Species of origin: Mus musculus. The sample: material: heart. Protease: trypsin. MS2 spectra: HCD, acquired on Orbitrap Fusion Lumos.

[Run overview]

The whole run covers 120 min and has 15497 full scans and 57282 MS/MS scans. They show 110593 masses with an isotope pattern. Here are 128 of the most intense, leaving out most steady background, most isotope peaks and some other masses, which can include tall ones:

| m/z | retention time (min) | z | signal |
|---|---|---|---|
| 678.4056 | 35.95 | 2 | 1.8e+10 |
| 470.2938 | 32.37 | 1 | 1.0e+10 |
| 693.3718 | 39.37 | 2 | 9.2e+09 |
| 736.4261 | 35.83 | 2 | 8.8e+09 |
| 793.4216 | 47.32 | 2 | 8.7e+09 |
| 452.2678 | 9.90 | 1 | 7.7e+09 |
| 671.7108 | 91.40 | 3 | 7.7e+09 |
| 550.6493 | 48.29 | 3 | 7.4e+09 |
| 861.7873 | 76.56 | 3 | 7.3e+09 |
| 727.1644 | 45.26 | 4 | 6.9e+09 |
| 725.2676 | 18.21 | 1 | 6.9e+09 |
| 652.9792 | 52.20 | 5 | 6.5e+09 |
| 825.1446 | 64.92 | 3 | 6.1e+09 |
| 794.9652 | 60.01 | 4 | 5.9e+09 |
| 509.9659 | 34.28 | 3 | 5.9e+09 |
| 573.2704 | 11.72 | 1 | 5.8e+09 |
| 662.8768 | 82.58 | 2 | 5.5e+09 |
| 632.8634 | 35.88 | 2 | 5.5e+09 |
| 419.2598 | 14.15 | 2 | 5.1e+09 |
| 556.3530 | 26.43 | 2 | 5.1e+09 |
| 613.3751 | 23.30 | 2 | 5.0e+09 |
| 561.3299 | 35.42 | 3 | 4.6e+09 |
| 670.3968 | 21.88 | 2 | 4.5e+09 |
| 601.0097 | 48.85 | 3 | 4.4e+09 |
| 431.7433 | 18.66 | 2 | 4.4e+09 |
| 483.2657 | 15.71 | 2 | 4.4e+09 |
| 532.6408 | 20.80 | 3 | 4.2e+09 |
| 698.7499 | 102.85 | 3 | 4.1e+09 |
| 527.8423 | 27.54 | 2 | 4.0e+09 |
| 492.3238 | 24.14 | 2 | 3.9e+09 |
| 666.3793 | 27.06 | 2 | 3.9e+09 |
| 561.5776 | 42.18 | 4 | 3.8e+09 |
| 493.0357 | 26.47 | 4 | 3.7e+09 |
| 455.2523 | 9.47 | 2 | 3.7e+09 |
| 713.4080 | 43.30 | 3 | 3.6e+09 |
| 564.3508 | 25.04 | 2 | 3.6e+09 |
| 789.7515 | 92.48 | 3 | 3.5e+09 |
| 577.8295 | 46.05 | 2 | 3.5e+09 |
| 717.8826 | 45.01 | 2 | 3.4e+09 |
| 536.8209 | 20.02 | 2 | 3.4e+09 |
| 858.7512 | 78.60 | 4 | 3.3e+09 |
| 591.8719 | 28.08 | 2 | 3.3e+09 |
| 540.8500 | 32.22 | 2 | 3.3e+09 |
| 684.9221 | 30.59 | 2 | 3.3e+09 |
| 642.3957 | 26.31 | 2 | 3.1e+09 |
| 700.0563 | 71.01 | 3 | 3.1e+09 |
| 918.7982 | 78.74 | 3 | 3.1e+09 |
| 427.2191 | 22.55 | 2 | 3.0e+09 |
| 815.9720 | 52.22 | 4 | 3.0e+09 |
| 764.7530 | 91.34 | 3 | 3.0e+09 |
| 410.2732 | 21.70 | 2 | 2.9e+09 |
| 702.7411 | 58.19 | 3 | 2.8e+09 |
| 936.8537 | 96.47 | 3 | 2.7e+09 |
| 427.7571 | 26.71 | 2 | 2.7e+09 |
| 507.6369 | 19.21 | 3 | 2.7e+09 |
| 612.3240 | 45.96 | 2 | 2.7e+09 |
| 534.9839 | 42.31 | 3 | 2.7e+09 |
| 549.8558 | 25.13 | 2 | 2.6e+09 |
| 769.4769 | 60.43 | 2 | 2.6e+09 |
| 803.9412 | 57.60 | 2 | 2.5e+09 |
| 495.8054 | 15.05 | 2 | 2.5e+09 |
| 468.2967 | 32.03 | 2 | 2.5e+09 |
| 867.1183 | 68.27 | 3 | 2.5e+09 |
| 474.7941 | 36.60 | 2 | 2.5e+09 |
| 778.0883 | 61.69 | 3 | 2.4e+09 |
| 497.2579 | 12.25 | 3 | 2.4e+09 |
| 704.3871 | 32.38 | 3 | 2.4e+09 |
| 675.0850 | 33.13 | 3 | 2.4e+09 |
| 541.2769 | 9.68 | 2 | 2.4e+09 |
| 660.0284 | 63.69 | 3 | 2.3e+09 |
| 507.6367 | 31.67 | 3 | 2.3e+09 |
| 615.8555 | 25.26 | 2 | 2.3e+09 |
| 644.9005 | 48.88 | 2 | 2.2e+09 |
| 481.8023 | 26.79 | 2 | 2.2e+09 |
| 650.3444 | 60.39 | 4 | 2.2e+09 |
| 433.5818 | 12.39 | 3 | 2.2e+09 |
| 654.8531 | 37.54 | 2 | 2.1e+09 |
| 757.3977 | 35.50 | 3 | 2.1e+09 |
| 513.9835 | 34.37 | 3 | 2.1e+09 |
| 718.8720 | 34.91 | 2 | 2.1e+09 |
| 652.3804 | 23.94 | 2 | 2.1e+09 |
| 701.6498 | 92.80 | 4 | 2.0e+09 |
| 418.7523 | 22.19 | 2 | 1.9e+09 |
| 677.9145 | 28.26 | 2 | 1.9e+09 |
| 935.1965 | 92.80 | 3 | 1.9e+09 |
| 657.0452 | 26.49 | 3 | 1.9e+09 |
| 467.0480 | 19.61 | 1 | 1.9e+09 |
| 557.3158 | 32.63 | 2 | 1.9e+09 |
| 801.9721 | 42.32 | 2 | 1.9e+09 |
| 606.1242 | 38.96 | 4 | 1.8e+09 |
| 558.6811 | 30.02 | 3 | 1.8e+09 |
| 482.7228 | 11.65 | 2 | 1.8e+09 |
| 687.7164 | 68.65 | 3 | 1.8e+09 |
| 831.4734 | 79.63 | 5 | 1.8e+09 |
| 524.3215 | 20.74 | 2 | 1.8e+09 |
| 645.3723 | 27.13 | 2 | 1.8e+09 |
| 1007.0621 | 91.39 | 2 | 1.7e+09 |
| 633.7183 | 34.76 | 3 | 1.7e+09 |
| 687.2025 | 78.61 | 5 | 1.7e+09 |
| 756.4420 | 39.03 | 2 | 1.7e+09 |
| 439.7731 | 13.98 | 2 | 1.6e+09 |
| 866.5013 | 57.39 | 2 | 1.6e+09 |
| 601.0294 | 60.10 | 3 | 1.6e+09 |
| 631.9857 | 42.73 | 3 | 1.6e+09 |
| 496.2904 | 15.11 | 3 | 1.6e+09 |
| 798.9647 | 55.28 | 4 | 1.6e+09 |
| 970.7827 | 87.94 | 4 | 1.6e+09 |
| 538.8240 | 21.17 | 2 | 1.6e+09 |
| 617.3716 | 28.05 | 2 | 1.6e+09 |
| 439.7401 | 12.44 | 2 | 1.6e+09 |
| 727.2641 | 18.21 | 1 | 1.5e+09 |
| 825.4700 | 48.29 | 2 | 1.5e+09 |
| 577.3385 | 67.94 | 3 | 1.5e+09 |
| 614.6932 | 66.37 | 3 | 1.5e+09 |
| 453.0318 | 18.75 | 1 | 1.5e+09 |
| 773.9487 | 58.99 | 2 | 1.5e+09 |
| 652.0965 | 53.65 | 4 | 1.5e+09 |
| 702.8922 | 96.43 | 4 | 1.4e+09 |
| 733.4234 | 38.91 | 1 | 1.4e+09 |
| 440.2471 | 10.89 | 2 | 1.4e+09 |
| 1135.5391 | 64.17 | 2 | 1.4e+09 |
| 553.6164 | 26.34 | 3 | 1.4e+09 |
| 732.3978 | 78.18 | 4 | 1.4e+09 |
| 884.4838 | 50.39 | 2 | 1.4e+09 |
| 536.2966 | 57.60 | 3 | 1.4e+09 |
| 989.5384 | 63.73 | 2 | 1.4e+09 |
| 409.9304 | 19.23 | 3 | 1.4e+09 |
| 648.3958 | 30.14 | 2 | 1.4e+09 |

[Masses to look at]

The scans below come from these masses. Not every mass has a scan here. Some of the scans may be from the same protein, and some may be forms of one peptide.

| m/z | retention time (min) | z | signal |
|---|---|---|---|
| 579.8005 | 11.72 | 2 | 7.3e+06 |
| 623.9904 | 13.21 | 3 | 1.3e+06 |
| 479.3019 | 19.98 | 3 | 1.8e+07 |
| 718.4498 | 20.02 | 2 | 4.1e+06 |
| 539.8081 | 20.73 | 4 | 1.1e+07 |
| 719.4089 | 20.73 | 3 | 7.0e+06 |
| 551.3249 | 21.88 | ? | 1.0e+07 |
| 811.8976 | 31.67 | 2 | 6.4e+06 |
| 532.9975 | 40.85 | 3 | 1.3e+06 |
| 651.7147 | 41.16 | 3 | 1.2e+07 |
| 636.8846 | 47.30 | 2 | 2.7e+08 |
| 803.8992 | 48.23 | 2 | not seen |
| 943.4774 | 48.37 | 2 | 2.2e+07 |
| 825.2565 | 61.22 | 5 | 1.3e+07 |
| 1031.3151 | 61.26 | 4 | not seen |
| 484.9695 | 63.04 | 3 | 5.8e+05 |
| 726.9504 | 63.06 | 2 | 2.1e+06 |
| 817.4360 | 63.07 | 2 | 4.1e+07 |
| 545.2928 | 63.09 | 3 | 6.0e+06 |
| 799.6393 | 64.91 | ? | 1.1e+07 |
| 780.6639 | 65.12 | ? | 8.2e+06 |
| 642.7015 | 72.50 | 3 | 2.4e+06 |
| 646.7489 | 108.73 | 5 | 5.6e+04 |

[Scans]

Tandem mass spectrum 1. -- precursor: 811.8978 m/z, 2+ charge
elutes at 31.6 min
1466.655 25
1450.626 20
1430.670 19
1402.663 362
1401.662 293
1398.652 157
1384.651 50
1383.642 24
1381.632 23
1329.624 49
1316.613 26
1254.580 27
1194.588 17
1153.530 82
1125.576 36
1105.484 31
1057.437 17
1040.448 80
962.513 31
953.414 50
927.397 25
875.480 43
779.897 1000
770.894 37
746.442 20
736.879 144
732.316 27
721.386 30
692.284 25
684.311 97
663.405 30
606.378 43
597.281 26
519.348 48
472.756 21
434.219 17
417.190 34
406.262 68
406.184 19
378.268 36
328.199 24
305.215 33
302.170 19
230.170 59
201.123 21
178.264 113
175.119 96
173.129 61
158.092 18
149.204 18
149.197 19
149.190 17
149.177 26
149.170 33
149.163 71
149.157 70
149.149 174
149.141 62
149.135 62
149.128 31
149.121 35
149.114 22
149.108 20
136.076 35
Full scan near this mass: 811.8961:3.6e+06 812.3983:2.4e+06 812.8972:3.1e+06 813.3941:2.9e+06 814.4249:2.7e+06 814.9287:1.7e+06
What it could be:
* (+304.21)-TLSGM(+15.99)ESYC(+57.02)VR - 0.90
Annotation: y1 = 175.119, y3 = 434.219, y4 = 597.281, y5 = 684.311, b1 = 406.262, b2 = 519.348, b3 = 606.378, b4 = 663.405, y1-NH3 = 158.092, y3-NH3 = 417.190, y8-CH4SO = 953.414, y9-CH4SO = 1040.448, y10-CH4SO = 1153.530, b5-CH4SO = 746.442, b6-CH4SO = 875.480, b7-CH4SO = 962.513, b8-CH4SO = 1125.576, b10-H2O = 1430.670, a1 = 378.268, precursor-CH4SO(2+) = 779.897, Imm-Y = 136.076, whole tag = 305.215

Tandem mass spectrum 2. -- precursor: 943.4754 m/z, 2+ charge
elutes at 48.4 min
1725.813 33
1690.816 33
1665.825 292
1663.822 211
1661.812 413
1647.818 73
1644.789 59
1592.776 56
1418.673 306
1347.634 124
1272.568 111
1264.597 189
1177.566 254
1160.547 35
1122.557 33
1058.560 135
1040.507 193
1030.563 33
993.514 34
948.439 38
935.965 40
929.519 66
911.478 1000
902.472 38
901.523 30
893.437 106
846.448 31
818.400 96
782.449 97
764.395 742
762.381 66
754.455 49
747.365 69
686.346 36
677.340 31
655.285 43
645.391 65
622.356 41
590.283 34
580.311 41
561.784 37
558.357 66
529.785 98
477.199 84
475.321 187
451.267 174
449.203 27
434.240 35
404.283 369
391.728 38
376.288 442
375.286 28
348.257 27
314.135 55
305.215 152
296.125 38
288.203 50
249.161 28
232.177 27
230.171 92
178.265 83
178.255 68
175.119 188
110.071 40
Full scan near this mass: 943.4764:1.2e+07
What it could be:
* (+304.21)-VAM(+15.99)SHFEPSEYIR - 0.99
Annotation: y1 = 175.119, y2 = 288.203, y3 = 451.267, y4 = 580.311, y6 = 764.395, y7 = 893.437, y8 = 1040.507, y9 = 1177.566, y10 = 1264.597, b1 = 404.283, b2 = 475.321, b3 = 622.356, b5 = 846.448, b6 = 993.514, b7 = 1122.557, b7(2+) = 561.784, y3-NH3 = 434.240, y6-NH3 = 747.365, y9-NH3 = 1160.547, y11-CH4SO = 1347.634, y12-CH4SO = 1418.673, b3-CH4SO = 558.357, b4-CH4SO = 645.391, b5-CH4SO = 782.449, b6-CH4SO = 929.519, b7-CH4SO = 1058.560, a1 = 376.288, precursor-CH4SO(2+) = 911.478, internal-EPS-H2O = 296.125, internal-EPS = 314.135, internal-PSEY = 477.199, internal-PSEYI = 590.283, Imm-H = 110.071, whole tag = 305.215

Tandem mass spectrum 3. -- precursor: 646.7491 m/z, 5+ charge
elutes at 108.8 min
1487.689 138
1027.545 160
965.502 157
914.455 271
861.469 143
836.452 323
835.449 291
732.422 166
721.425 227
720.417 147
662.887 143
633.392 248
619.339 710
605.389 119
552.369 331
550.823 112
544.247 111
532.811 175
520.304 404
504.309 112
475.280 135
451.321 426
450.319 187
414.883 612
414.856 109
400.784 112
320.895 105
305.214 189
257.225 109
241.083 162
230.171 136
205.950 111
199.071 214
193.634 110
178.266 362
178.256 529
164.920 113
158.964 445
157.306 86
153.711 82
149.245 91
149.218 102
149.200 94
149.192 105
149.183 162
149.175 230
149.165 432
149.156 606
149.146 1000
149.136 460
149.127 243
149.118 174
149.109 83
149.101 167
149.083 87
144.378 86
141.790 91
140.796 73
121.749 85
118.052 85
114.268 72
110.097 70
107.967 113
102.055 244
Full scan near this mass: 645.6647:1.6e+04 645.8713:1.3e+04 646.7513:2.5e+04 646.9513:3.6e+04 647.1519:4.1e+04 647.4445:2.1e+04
What it could be:
* (+304.21)-AQDIEAGDGTTSVVIIAGSLLDSC(+57.02)TK(+304.21) - 0.90
Annotation: y1 = 451.321, y2 = 552.369, y5 = 914.455, y6 = 1027.545, b2 = 504.309, b3 = 619.339, b4 = 732.422, b5 = 861.469, Imm-E = 102.055, whole tag = 305.214

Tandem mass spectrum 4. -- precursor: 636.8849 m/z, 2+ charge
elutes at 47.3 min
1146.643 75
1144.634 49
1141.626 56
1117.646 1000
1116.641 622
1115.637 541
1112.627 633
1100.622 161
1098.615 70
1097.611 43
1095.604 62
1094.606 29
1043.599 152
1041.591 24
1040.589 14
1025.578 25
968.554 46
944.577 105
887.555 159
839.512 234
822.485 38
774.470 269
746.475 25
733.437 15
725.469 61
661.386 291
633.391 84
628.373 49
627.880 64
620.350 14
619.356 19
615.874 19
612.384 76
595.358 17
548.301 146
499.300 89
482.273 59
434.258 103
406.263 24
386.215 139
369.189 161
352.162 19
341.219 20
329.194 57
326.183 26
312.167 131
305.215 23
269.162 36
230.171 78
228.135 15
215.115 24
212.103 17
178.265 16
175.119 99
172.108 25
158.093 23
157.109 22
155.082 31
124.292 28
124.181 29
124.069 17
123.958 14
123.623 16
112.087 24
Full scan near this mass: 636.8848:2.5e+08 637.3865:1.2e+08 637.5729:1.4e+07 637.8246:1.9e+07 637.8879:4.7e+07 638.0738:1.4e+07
What it could be:
* (+304.21)-ENIILGPGR - 0.65
* (+304.21)-ENILLGPGR - 0.35
Annotation under the best match: y1 = 175.119, y3 = 329.194, y4 = 386.215, y5 = 499.300, y6 = 612.384, y7 = 725.469, y8 = 839.512, b1 = 434.258, b2 = 548.301, b3 = 661.386, b4 = 774.470, b5 = 887.555, b6 = 944.577, y1-H2O = 157.109, y1-NH3 = 158.093, y2-NH3 = 215.115, y3-NH3 = 312.167, y4-NH3 = 369.189, y5-NH3 = 482.273, y6-NH3 = 595.358, y8-NH3 = 822.485, a1 = 406.263, a3 = 633.391, a4 = 746.475, precursor-H2O(2+) = 627.880, precursor-NH3(2+) = 628.373, internal-GPG = 212.103, internal-NII = 341.219, Imm-R-NH3 = 112.087, whole tag = 305.215

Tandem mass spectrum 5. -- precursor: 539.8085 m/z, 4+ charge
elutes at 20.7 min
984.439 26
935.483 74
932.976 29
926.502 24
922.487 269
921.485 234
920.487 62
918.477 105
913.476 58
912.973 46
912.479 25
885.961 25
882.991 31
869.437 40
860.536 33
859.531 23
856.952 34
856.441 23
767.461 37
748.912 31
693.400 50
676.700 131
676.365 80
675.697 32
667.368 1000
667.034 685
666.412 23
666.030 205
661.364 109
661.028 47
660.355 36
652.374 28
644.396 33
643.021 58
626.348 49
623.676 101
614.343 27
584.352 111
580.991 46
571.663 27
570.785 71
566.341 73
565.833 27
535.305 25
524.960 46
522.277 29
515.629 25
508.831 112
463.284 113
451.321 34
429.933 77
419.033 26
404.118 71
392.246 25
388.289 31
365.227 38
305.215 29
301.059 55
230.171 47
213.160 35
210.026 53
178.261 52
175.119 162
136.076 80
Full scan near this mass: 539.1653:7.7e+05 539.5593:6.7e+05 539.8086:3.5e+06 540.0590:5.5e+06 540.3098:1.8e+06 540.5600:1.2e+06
What it could be:
* (+304.21)-SAYQDRDK(+304.21)PAQIR - 0.99
Annotation: y1 = 175.119, y5 = 584.352, y6(2+) = 508.831, y7(2+) = 566.341, y8(2+) = 644.396, y8(3+) = 429.933, y12(2+) = 882.991, b1 = 392.246, b2 = 463.284, b3 = 626.348, b5 = 869.437, b7(2+) = 570.785, b8(3+) = 524.960, b10(3+) = 580.991, b11(3+) = 623.676, y9-NH3(2+) = 693.400, b11-NH3(2+) = 926.502, precursor-H2O(4+) = 535.305, Imm-Y = 136.076, whole tag = 305.215

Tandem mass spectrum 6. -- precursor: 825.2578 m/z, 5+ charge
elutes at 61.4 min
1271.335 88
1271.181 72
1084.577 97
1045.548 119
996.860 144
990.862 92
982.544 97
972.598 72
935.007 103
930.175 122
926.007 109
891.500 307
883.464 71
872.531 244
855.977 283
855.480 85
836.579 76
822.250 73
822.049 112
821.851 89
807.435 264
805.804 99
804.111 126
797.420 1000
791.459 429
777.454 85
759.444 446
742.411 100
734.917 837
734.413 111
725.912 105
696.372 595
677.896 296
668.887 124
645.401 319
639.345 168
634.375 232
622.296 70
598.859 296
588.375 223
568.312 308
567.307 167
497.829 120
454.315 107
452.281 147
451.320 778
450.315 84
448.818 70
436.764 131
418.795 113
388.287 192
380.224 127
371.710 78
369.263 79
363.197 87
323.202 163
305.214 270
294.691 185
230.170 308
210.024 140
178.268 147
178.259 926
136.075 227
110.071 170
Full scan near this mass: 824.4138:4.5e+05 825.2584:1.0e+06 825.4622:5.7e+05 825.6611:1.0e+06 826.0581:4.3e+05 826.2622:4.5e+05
What it could be:
* (+304.21)-K(+304.21)VASSDASNIEASIK(+304.21)EEDNSYVINGHK(+304.21) - 0.99
Annotation: y1 = 451.320, y2 = 588.375, y2(2+) = 294.691, y3 = 645.401, y3(2+) = 323.202, y4 = 759.444, y4(2+) = 380.224, y5 = 872.531, y5(2+) = 436.764, y17(2+) = 1271.181, b1(2+) = 369.263, b2 = 836.579, b2(2+) = 418.795, b3(2+) = 454.315, b4(2+) = 497.829, b6(2+) = 598.859, b7(2+) = 634.375, b8(2+) = 677.896, b9(2+) = 734.917, b10(2+) = 791.459, b11(2+) = 855.977, b12(2+) = 891.500, b13(2+) = 935.007, b20(3+) = 996.860, y4-NH3 = 742.411, y4-NH3(2+) = 371.710, b8-H2O(2+) = 668.887, b9-H2O(2+) = 725.912, b13-H2O(2+) = 926.007, b14-H2O(2+) = 982.544, precursor-NH3(5+) = 821.851, Imm-H = 110.071, Imm-Y = 136.075, whole tag = 305.214, precursor-NH3(5+) 13C = 822.049, precursor-NH3(5+) 13C2 = 822.250

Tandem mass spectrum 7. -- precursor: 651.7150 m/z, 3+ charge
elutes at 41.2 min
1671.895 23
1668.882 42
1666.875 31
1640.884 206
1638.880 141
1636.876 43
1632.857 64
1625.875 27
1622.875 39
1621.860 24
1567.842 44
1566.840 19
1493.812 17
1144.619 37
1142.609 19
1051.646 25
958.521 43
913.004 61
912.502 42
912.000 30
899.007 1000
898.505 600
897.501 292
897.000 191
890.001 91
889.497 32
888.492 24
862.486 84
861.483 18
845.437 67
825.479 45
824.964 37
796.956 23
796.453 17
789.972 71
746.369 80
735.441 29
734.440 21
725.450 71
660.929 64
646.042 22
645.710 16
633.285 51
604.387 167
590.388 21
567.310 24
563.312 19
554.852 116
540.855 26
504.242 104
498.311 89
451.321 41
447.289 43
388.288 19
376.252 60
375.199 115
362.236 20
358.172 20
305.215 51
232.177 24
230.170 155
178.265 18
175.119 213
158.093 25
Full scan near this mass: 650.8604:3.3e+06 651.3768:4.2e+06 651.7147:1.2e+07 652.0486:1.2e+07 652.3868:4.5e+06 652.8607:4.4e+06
What it could be:
* (+304.21)-GSNK(+304.21)LVIEEAER - 0.99
Annotation: y1 = 175.119, y3 = 375.199, y4 = 504.242, y5 = 633.285, y6 = 746.369, y7 = 845.437, y8 = 958.521, y11(2+) = 796.453, b1 = 362.236, b3 = 563.312, b4(2+) = 498.311, b5(2+) = 554.852, b6(2+) = 604.387, b7(2+) = 660.929, b8(2+) = 725.450, b9(2+) = 789.972, y1-NH3 = 158.093, y3-NH3 = 358.172, precursor-H2O(3+) = 645.710, precursor-NH3(3+) = 646.042, whole tag = 305.215, y11(2+) 13C = 796.956

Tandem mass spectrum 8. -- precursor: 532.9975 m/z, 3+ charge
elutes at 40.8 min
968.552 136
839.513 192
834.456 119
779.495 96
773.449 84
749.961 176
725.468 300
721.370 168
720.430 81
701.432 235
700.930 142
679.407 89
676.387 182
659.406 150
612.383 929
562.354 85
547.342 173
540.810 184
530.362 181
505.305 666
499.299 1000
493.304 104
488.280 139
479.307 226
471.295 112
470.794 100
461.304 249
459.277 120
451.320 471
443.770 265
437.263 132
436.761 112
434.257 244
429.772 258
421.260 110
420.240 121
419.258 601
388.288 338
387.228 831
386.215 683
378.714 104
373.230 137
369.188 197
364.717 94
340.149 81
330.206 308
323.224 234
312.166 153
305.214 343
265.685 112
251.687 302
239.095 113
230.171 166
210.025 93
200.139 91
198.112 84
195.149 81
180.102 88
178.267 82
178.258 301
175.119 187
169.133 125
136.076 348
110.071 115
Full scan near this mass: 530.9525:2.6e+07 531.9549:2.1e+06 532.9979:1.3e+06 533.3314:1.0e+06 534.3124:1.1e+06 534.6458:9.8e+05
What it could be:
* VPK(+304.21)ENILLGPGR - 0.50
* VPK(+304.21)ENIILGPGR - 0.50
Annotation under the best match: y1 = 175.119, y4 = 386.215, y5 = 499.299, y6 = 612.383, y7 = 725.468, y8 = 839.513, y9 = 968.552, y10(2+) = 700.930, b5(2+) = 436.761, b6(2+) = 493.304, y3-NH3 = 312.166, y4-NH3 = 369.188, a2 = 169.133, internal-PK(+304.21)E = 659.406, internal-PK(+304.21)EN = 773.449, whole tag = 305.214, y10(2+) 13C = 701.432

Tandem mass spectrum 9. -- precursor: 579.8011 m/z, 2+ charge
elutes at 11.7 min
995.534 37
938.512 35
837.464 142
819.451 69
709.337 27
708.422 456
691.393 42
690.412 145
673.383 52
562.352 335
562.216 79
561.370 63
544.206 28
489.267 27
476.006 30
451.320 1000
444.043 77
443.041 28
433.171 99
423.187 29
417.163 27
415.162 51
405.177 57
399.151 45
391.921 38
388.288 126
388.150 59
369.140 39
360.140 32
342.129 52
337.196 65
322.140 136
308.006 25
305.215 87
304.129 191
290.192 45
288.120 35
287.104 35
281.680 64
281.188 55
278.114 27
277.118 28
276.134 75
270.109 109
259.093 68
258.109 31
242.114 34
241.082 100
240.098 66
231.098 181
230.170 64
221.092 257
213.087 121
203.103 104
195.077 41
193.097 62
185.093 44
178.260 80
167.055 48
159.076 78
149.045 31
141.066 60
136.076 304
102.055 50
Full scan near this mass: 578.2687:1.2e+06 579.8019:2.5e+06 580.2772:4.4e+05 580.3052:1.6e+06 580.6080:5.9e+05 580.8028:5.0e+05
What it could be:
* YGTEEQK(+304.21) - 0.99
Annotation: y1 = 451.320, y3 = 708.422, y4 = 837.464, y5 = 938.512, y6 = 995.534, b2 = 221.092, b3 = 322.140, y2-H2O = 561.370, y2-NH3 = 562.352, y3-H2O = 690.412, y3-NH3 = 691.393, y4-H2O = 819.451, y6-H2O(2+) = 489.267, b3-H2O = 304.129, b4-H2O = 433.171, b5-H2O = 562.216, a2 = 193.097, internal-GT-H2O = 141.066, internal-GT = 159.076, internal-TE-CO = 203.103, internal-TE-H2O = 213.087, internal-TE = 231.098, internal-EQ-H2O = 240.098, internal-EE-H2O = 241.082, internal-EQ = 258.109, internal-EE = 259.093, internal-GTE-H2O = 270.109, internal-GTE = 288.120, internal-TEE-H2O = 342.129, internal-TEE = 360.140, internal-GTEE = 417.163, Imm-E = 102.055, Imm-Y = 136.076, whole tag = 305.215

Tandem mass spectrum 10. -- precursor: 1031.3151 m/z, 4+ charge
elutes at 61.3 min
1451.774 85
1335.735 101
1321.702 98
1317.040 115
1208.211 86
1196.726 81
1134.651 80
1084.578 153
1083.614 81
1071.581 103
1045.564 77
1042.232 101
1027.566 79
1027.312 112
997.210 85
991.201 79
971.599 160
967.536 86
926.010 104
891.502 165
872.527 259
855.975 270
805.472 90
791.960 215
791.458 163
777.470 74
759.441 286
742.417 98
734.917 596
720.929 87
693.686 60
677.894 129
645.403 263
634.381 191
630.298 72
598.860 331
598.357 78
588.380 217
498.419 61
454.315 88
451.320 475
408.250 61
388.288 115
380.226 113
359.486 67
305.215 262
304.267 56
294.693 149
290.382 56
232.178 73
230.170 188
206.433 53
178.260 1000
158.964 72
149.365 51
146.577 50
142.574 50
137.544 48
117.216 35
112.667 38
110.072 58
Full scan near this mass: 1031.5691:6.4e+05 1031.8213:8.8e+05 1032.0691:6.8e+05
The same neutral mass as scan 6, in a different charge state and at about the same time. Recurring here: that scan's b12(2+), y1, y2, y2(2+), y3, y4, y4(2+) and y5.
What it could be:
* (+304.21)-K(+304.21)VASSDASNIEASIK(+304.21)EEDNSYVINGHK(+304.21) - 0.99
Annotation: y1 = 451.320, y2 = 588.380, y2(2+) = 294.693, y3 = 645.403, y4 = 759.441, y4(2+) = 380.226, y5 = 872.527, y6 = 971.599, y7 = 1134.651, y9 = 1335.735, b3(2+) = 454.315, b6 = 1196.726, b6(2+) = 598.860, b7(2+) = 634.381, b8(2+) = 677.894, b9(2+) = 734.917, b10(2+) = 791.458, b11(2+) = 855.975, b12(2+) = 891.502, b15(3+) = 805.472, y4-NH3 = 742.417, b13-H2O(2+) = 926.010, Imm-H = 110.072, whole tag = 305.215, b10(2+) 13C = 791.960

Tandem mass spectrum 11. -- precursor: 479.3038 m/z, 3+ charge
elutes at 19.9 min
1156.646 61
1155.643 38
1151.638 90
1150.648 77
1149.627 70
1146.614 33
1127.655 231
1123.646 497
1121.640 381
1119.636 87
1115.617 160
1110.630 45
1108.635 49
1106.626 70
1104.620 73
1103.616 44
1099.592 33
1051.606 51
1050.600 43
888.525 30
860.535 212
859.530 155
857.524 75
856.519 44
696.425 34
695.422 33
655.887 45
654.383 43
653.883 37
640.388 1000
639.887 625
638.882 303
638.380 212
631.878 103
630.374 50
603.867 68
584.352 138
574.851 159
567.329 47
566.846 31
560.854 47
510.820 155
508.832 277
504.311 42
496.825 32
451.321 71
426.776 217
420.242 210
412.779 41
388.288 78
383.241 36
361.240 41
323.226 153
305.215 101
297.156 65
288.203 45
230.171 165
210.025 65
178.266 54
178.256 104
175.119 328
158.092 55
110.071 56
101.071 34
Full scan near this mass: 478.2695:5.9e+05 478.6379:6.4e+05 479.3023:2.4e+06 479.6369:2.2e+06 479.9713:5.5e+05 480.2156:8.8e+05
Compared with scan 5, the neutral mass is about 720.32 Da lighter. Shared peaks include that scan's y1, y5 and y6(2+).
What it could be:
* (+304.21)-DK(+304.21)PAQIR - 0.95
Annotation: y1 = 175.119, y2 = 288.203, y5 = 584.352, y6(2+) = 508.832, b1 = 420.242, b2(2+) = 426.776, b4(2+) = 510.820, b5(2+) = 574.851, y1-NH3 = 158.092, y5-NH3 = 567.329, internal-PAQ = 297.156, Imm-Q = 101.071, whole tag = 305.215

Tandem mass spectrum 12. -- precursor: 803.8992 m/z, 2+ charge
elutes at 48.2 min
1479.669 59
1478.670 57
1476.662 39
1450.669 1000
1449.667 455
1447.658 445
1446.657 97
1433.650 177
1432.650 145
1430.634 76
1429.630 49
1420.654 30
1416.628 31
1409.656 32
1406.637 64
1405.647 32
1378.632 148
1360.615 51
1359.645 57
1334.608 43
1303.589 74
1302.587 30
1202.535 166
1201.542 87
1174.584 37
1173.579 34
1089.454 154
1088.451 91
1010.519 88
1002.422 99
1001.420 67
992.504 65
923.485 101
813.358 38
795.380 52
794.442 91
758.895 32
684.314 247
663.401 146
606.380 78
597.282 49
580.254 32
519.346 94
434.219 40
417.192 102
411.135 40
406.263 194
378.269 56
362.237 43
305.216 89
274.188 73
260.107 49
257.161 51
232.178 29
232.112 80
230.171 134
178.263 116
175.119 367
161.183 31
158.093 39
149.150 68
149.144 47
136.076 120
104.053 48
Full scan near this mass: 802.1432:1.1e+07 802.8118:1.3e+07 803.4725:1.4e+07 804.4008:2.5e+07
Compared with scan 1, this peptide measures about 16.00 Da lighter. Recurring here: that scan's b1, b2, b3, b4, y1, y3, y4 and y5.
What it could be:
* (+304.21)-TLSGMESYC(+57.02)VR - 0.99
Annotation: y1 = 175.119, y2 = 274.188, y3 = 434.219, y4 = 597.282, y5 = 684.314, y6 = 813.358, y8 = 1001.420, y9 = 1088.451, y10 = 1201.542, b1 = 406.263, b2 = 519.346, b3 = 606.380, b4 = 663.401, b5 = 794.442, b6 = 923.485, b7 = 1010.519, b8 = 1173.579, y1-NH3 = 158.093, y2-NH3 = 257.161, y3-NH3 = 417.192, y4-NH3 = 580.254, b7-H2O = 992.504, a1 = 378.269, precursor-NH3(2+) = 795.380, internal-SYC(+57.02) = 411.135, Imm-M = 104.053, Imm-Y = 136.076, whole tag = 305.216, b8 13C = 1174.584

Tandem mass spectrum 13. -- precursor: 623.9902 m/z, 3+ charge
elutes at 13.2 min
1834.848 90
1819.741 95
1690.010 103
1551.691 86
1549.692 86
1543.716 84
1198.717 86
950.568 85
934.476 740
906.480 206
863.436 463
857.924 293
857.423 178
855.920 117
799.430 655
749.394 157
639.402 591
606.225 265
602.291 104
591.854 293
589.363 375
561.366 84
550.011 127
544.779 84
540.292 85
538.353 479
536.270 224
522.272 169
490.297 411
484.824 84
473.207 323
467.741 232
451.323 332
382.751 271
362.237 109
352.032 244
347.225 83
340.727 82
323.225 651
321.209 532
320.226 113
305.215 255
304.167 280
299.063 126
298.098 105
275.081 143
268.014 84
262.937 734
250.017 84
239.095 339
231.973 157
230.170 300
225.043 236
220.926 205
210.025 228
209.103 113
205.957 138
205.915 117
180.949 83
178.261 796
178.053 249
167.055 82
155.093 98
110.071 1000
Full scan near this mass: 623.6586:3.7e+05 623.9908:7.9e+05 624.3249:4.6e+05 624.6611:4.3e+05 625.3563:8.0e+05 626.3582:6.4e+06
What it could be:
* (+304.21)-GQVC(+57.02)NAHC(+57.02)TSK(+304.21) - 0.99
Annotation: y1 = 451.323, y2 = 538.353, y3 = 639.402, y4 = 799.430, b1 = 362.237, b2 = 490.297, b3 = 589.363, b4 = 749.394, b5 = 863.436, b6 = 934.476, b7(2+) = 536.270, a3 = 561.366, a6 = 906.480, Imm-H = 110.071, whole tag = 305.215

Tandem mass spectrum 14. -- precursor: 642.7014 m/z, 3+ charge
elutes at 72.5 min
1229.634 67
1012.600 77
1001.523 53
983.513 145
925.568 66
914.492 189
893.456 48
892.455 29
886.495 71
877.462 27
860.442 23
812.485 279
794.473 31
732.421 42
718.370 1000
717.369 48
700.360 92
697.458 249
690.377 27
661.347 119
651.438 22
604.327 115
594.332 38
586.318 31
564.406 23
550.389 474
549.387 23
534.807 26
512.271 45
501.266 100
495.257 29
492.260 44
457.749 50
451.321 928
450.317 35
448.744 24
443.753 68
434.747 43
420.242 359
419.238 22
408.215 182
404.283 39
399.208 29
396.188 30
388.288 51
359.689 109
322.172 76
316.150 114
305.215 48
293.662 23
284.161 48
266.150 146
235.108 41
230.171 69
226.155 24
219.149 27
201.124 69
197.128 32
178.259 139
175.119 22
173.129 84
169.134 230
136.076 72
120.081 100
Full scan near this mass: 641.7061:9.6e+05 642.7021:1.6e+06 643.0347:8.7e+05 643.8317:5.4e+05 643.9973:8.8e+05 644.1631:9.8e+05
What it could be:
* (+304.21)-DPSGGPVSLDFVK(+304.21) - 0.99
Annotation: y1 = 451.321, y2 = 550.389, y3 = 697.458, y4 = 812.485, y5 = 925.568, y6 = 1012.600, b1 = 420.242, b3 = 604.327, b4 = 661.347, b5 = 718.370, b7 = 914.492, b8 = 1001.523, b10 = 1229.634, y4-H2O = 794.473, b3-H2O = 586.318, b5-H2O = 700.360, b8-H2O = 983.513, a5 = 690.377, a7 = 886.495, internal-PV-CO = 169.134, internal-SL-CO = 173.129, internal-PV = 197.128, internal-SL = 201.124, internal-PVS-H2O = 266.150, internal-PVS = 284.161, internal-SLD = 316.150, internal-PSGGP = 396.188, internal-PSGGPV = 495.257, internal-PVSLD = 512.271, Imm-F = 120.081, whole tag = 305.215

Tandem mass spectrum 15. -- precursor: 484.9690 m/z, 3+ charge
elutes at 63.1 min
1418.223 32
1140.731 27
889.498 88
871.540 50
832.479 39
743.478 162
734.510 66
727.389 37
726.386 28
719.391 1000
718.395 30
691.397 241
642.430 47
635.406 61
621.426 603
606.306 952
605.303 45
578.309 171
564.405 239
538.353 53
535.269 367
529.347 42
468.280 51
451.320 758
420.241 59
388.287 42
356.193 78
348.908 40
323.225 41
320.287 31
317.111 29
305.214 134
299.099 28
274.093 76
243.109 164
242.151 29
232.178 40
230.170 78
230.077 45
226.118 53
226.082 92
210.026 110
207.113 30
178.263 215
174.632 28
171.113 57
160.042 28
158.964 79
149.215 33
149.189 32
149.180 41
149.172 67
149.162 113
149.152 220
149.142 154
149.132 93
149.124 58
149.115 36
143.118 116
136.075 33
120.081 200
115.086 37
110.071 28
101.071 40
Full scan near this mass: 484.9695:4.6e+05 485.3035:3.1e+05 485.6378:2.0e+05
What it could be:
* (+304.21)-DDALIGLK(+304.21) - 0.99
Annotation: y1 = 451.320, y2 = 564.405, y3 = 621.426, y4 = 734.510, b1 = 420.241, b2 = 535.269, b3 = 606.306, b4 = 719.391, b5 = 832.479, b6 = 889.498, a3 = 578.309, a4 = 691.397, internal-IG-CO = 143.118, internal-IG = 171.113, whole tag = 305.214

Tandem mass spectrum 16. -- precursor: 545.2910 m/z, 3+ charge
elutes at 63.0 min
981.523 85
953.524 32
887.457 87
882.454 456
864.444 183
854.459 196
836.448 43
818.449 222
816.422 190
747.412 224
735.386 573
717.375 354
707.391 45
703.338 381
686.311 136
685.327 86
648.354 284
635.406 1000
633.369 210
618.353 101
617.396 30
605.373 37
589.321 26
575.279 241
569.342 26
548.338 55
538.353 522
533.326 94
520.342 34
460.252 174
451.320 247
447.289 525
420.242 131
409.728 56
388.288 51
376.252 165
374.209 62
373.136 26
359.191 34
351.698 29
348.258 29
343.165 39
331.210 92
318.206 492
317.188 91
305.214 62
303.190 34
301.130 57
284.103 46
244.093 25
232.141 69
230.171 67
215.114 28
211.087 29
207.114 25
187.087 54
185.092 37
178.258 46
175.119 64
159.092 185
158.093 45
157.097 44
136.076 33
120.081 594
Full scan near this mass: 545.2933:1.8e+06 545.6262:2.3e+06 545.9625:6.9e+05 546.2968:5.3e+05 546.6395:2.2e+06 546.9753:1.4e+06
What it could be:
* (+304.21)-AAWNALQDEVGR - 0.99
Annotation: y1 = 175.119, y2 = 232.141, y3 = 331.210, y4 = 460.252, y5 = 575.279, y6 = 703.338, y7 = 816.422, y8 = 887.457, b1 = 376.252, b2 = 447.289, b3 = 633.369, b4 = 747.412, b5 = 818.449, y1-NH3 = 158.093, y2-NH3 = 215.114, y6-H2O = 685.327, y6-NH3 = 686.311, y6-H2O(2+) = 343.165, a1 = 348.258, a3 = 605.373, internal-QDE = 373.136, Imm-W = 159.092, whole tag = 305.214

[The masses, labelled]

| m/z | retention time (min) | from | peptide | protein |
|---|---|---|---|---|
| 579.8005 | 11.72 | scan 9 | YGTEEQK(+304.21) | Acad10 |
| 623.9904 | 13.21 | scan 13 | (+304.21)-GQVC(+57.02)NAHC(+57.02)TSK(+304.21) | Opa3 |
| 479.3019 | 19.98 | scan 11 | (+304.21)-DK(+304.21)PAQIR | Cct4 |
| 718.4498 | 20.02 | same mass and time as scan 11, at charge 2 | (+304.21)-DK(+304.21)PAQIR | Cct4 |
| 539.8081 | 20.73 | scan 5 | (+304.21)-SAYQDRDK(+304.21)PAQIR | Cct4 |
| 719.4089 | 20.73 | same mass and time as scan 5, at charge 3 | (+304.21)-SAYQDRDK(+304.21)PAQIR | Cct4 |
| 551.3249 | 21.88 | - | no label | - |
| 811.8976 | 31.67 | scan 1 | (+304.21)-TLSGM(+15.99)ESYC(+57.02)VR | Cct4 |
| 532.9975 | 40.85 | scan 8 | VPK(+304.21)ENILLGPGR (I or L uncertain) | Acad10 |
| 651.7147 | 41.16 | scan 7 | (+304.21)-GSNK(+304.21)LVIEEAER | Cct4 |
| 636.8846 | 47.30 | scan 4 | (+304.21)-ENIILGPGR (I or L uncertain) | Acad10 |
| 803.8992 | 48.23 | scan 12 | (+304.21)-TLSGMESYC(+57.02)VR | Cct4 |
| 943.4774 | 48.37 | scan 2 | (+304.21)-VAM(+15.99)SHFEPSEYIR | Aco2 |
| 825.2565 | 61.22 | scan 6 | (+304.21)-K(+304.21)VASSDASNIEASIK(+304.21)EEDNSYVINGHK(+304.21) | a variant or close relative of Acad10 |
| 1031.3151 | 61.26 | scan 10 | (+304.21)-K(+304.21)VASSDASNIEASIK(+304.21)EEDNSYVINGHK(+304.21) | a variant or close relative of Acad10 |
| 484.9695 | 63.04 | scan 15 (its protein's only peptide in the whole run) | (+304.21)-DDALIGLK(+304.21) | Coq2 (rests on one peptide) |
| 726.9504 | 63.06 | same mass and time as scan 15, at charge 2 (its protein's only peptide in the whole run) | (+304.21)-DDALIGLK(+304.21) | Coq2 (rests on one peptide) |
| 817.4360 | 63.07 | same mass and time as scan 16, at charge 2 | (+304.21)-AAWNALQDEVGR | Opa3 |
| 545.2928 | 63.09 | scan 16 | (+304.21)-AAWNALQDEVGR | Opa3 |
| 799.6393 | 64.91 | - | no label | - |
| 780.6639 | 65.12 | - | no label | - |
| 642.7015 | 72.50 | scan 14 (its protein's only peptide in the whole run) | (+304.21)-DPSGGPVSLDFVK(+304.21) | Sardh (rests on one peptide) |
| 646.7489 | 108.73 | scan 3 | (+304.21)-AQDIEAGDGTTSVVIIAGSLLDSC(+57.02)TK(+304.21) | Cct4 |

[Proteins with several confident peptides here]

- Scans 1, 3, 5, 7, 11 and 12: 5 peptides of T-complex protein 1 subunit delta (Cct4, P80315). These scans cover residues 22-34, 97-122, 392-403 and 442-452 of its 539 residues.
- Scans 4, 6, 8, 9 and 10: 4 peptides of Acyl-CoA dehydrogenase family member 10 (Acad10, Q8K370) or of its close relatives.
- Scans 13 and 16: 2 peptides of Optic atrophy 3 protein homolog (Opa3, Q505D7). These scans cover residues 117-128 and 161-171 of its 179 residues.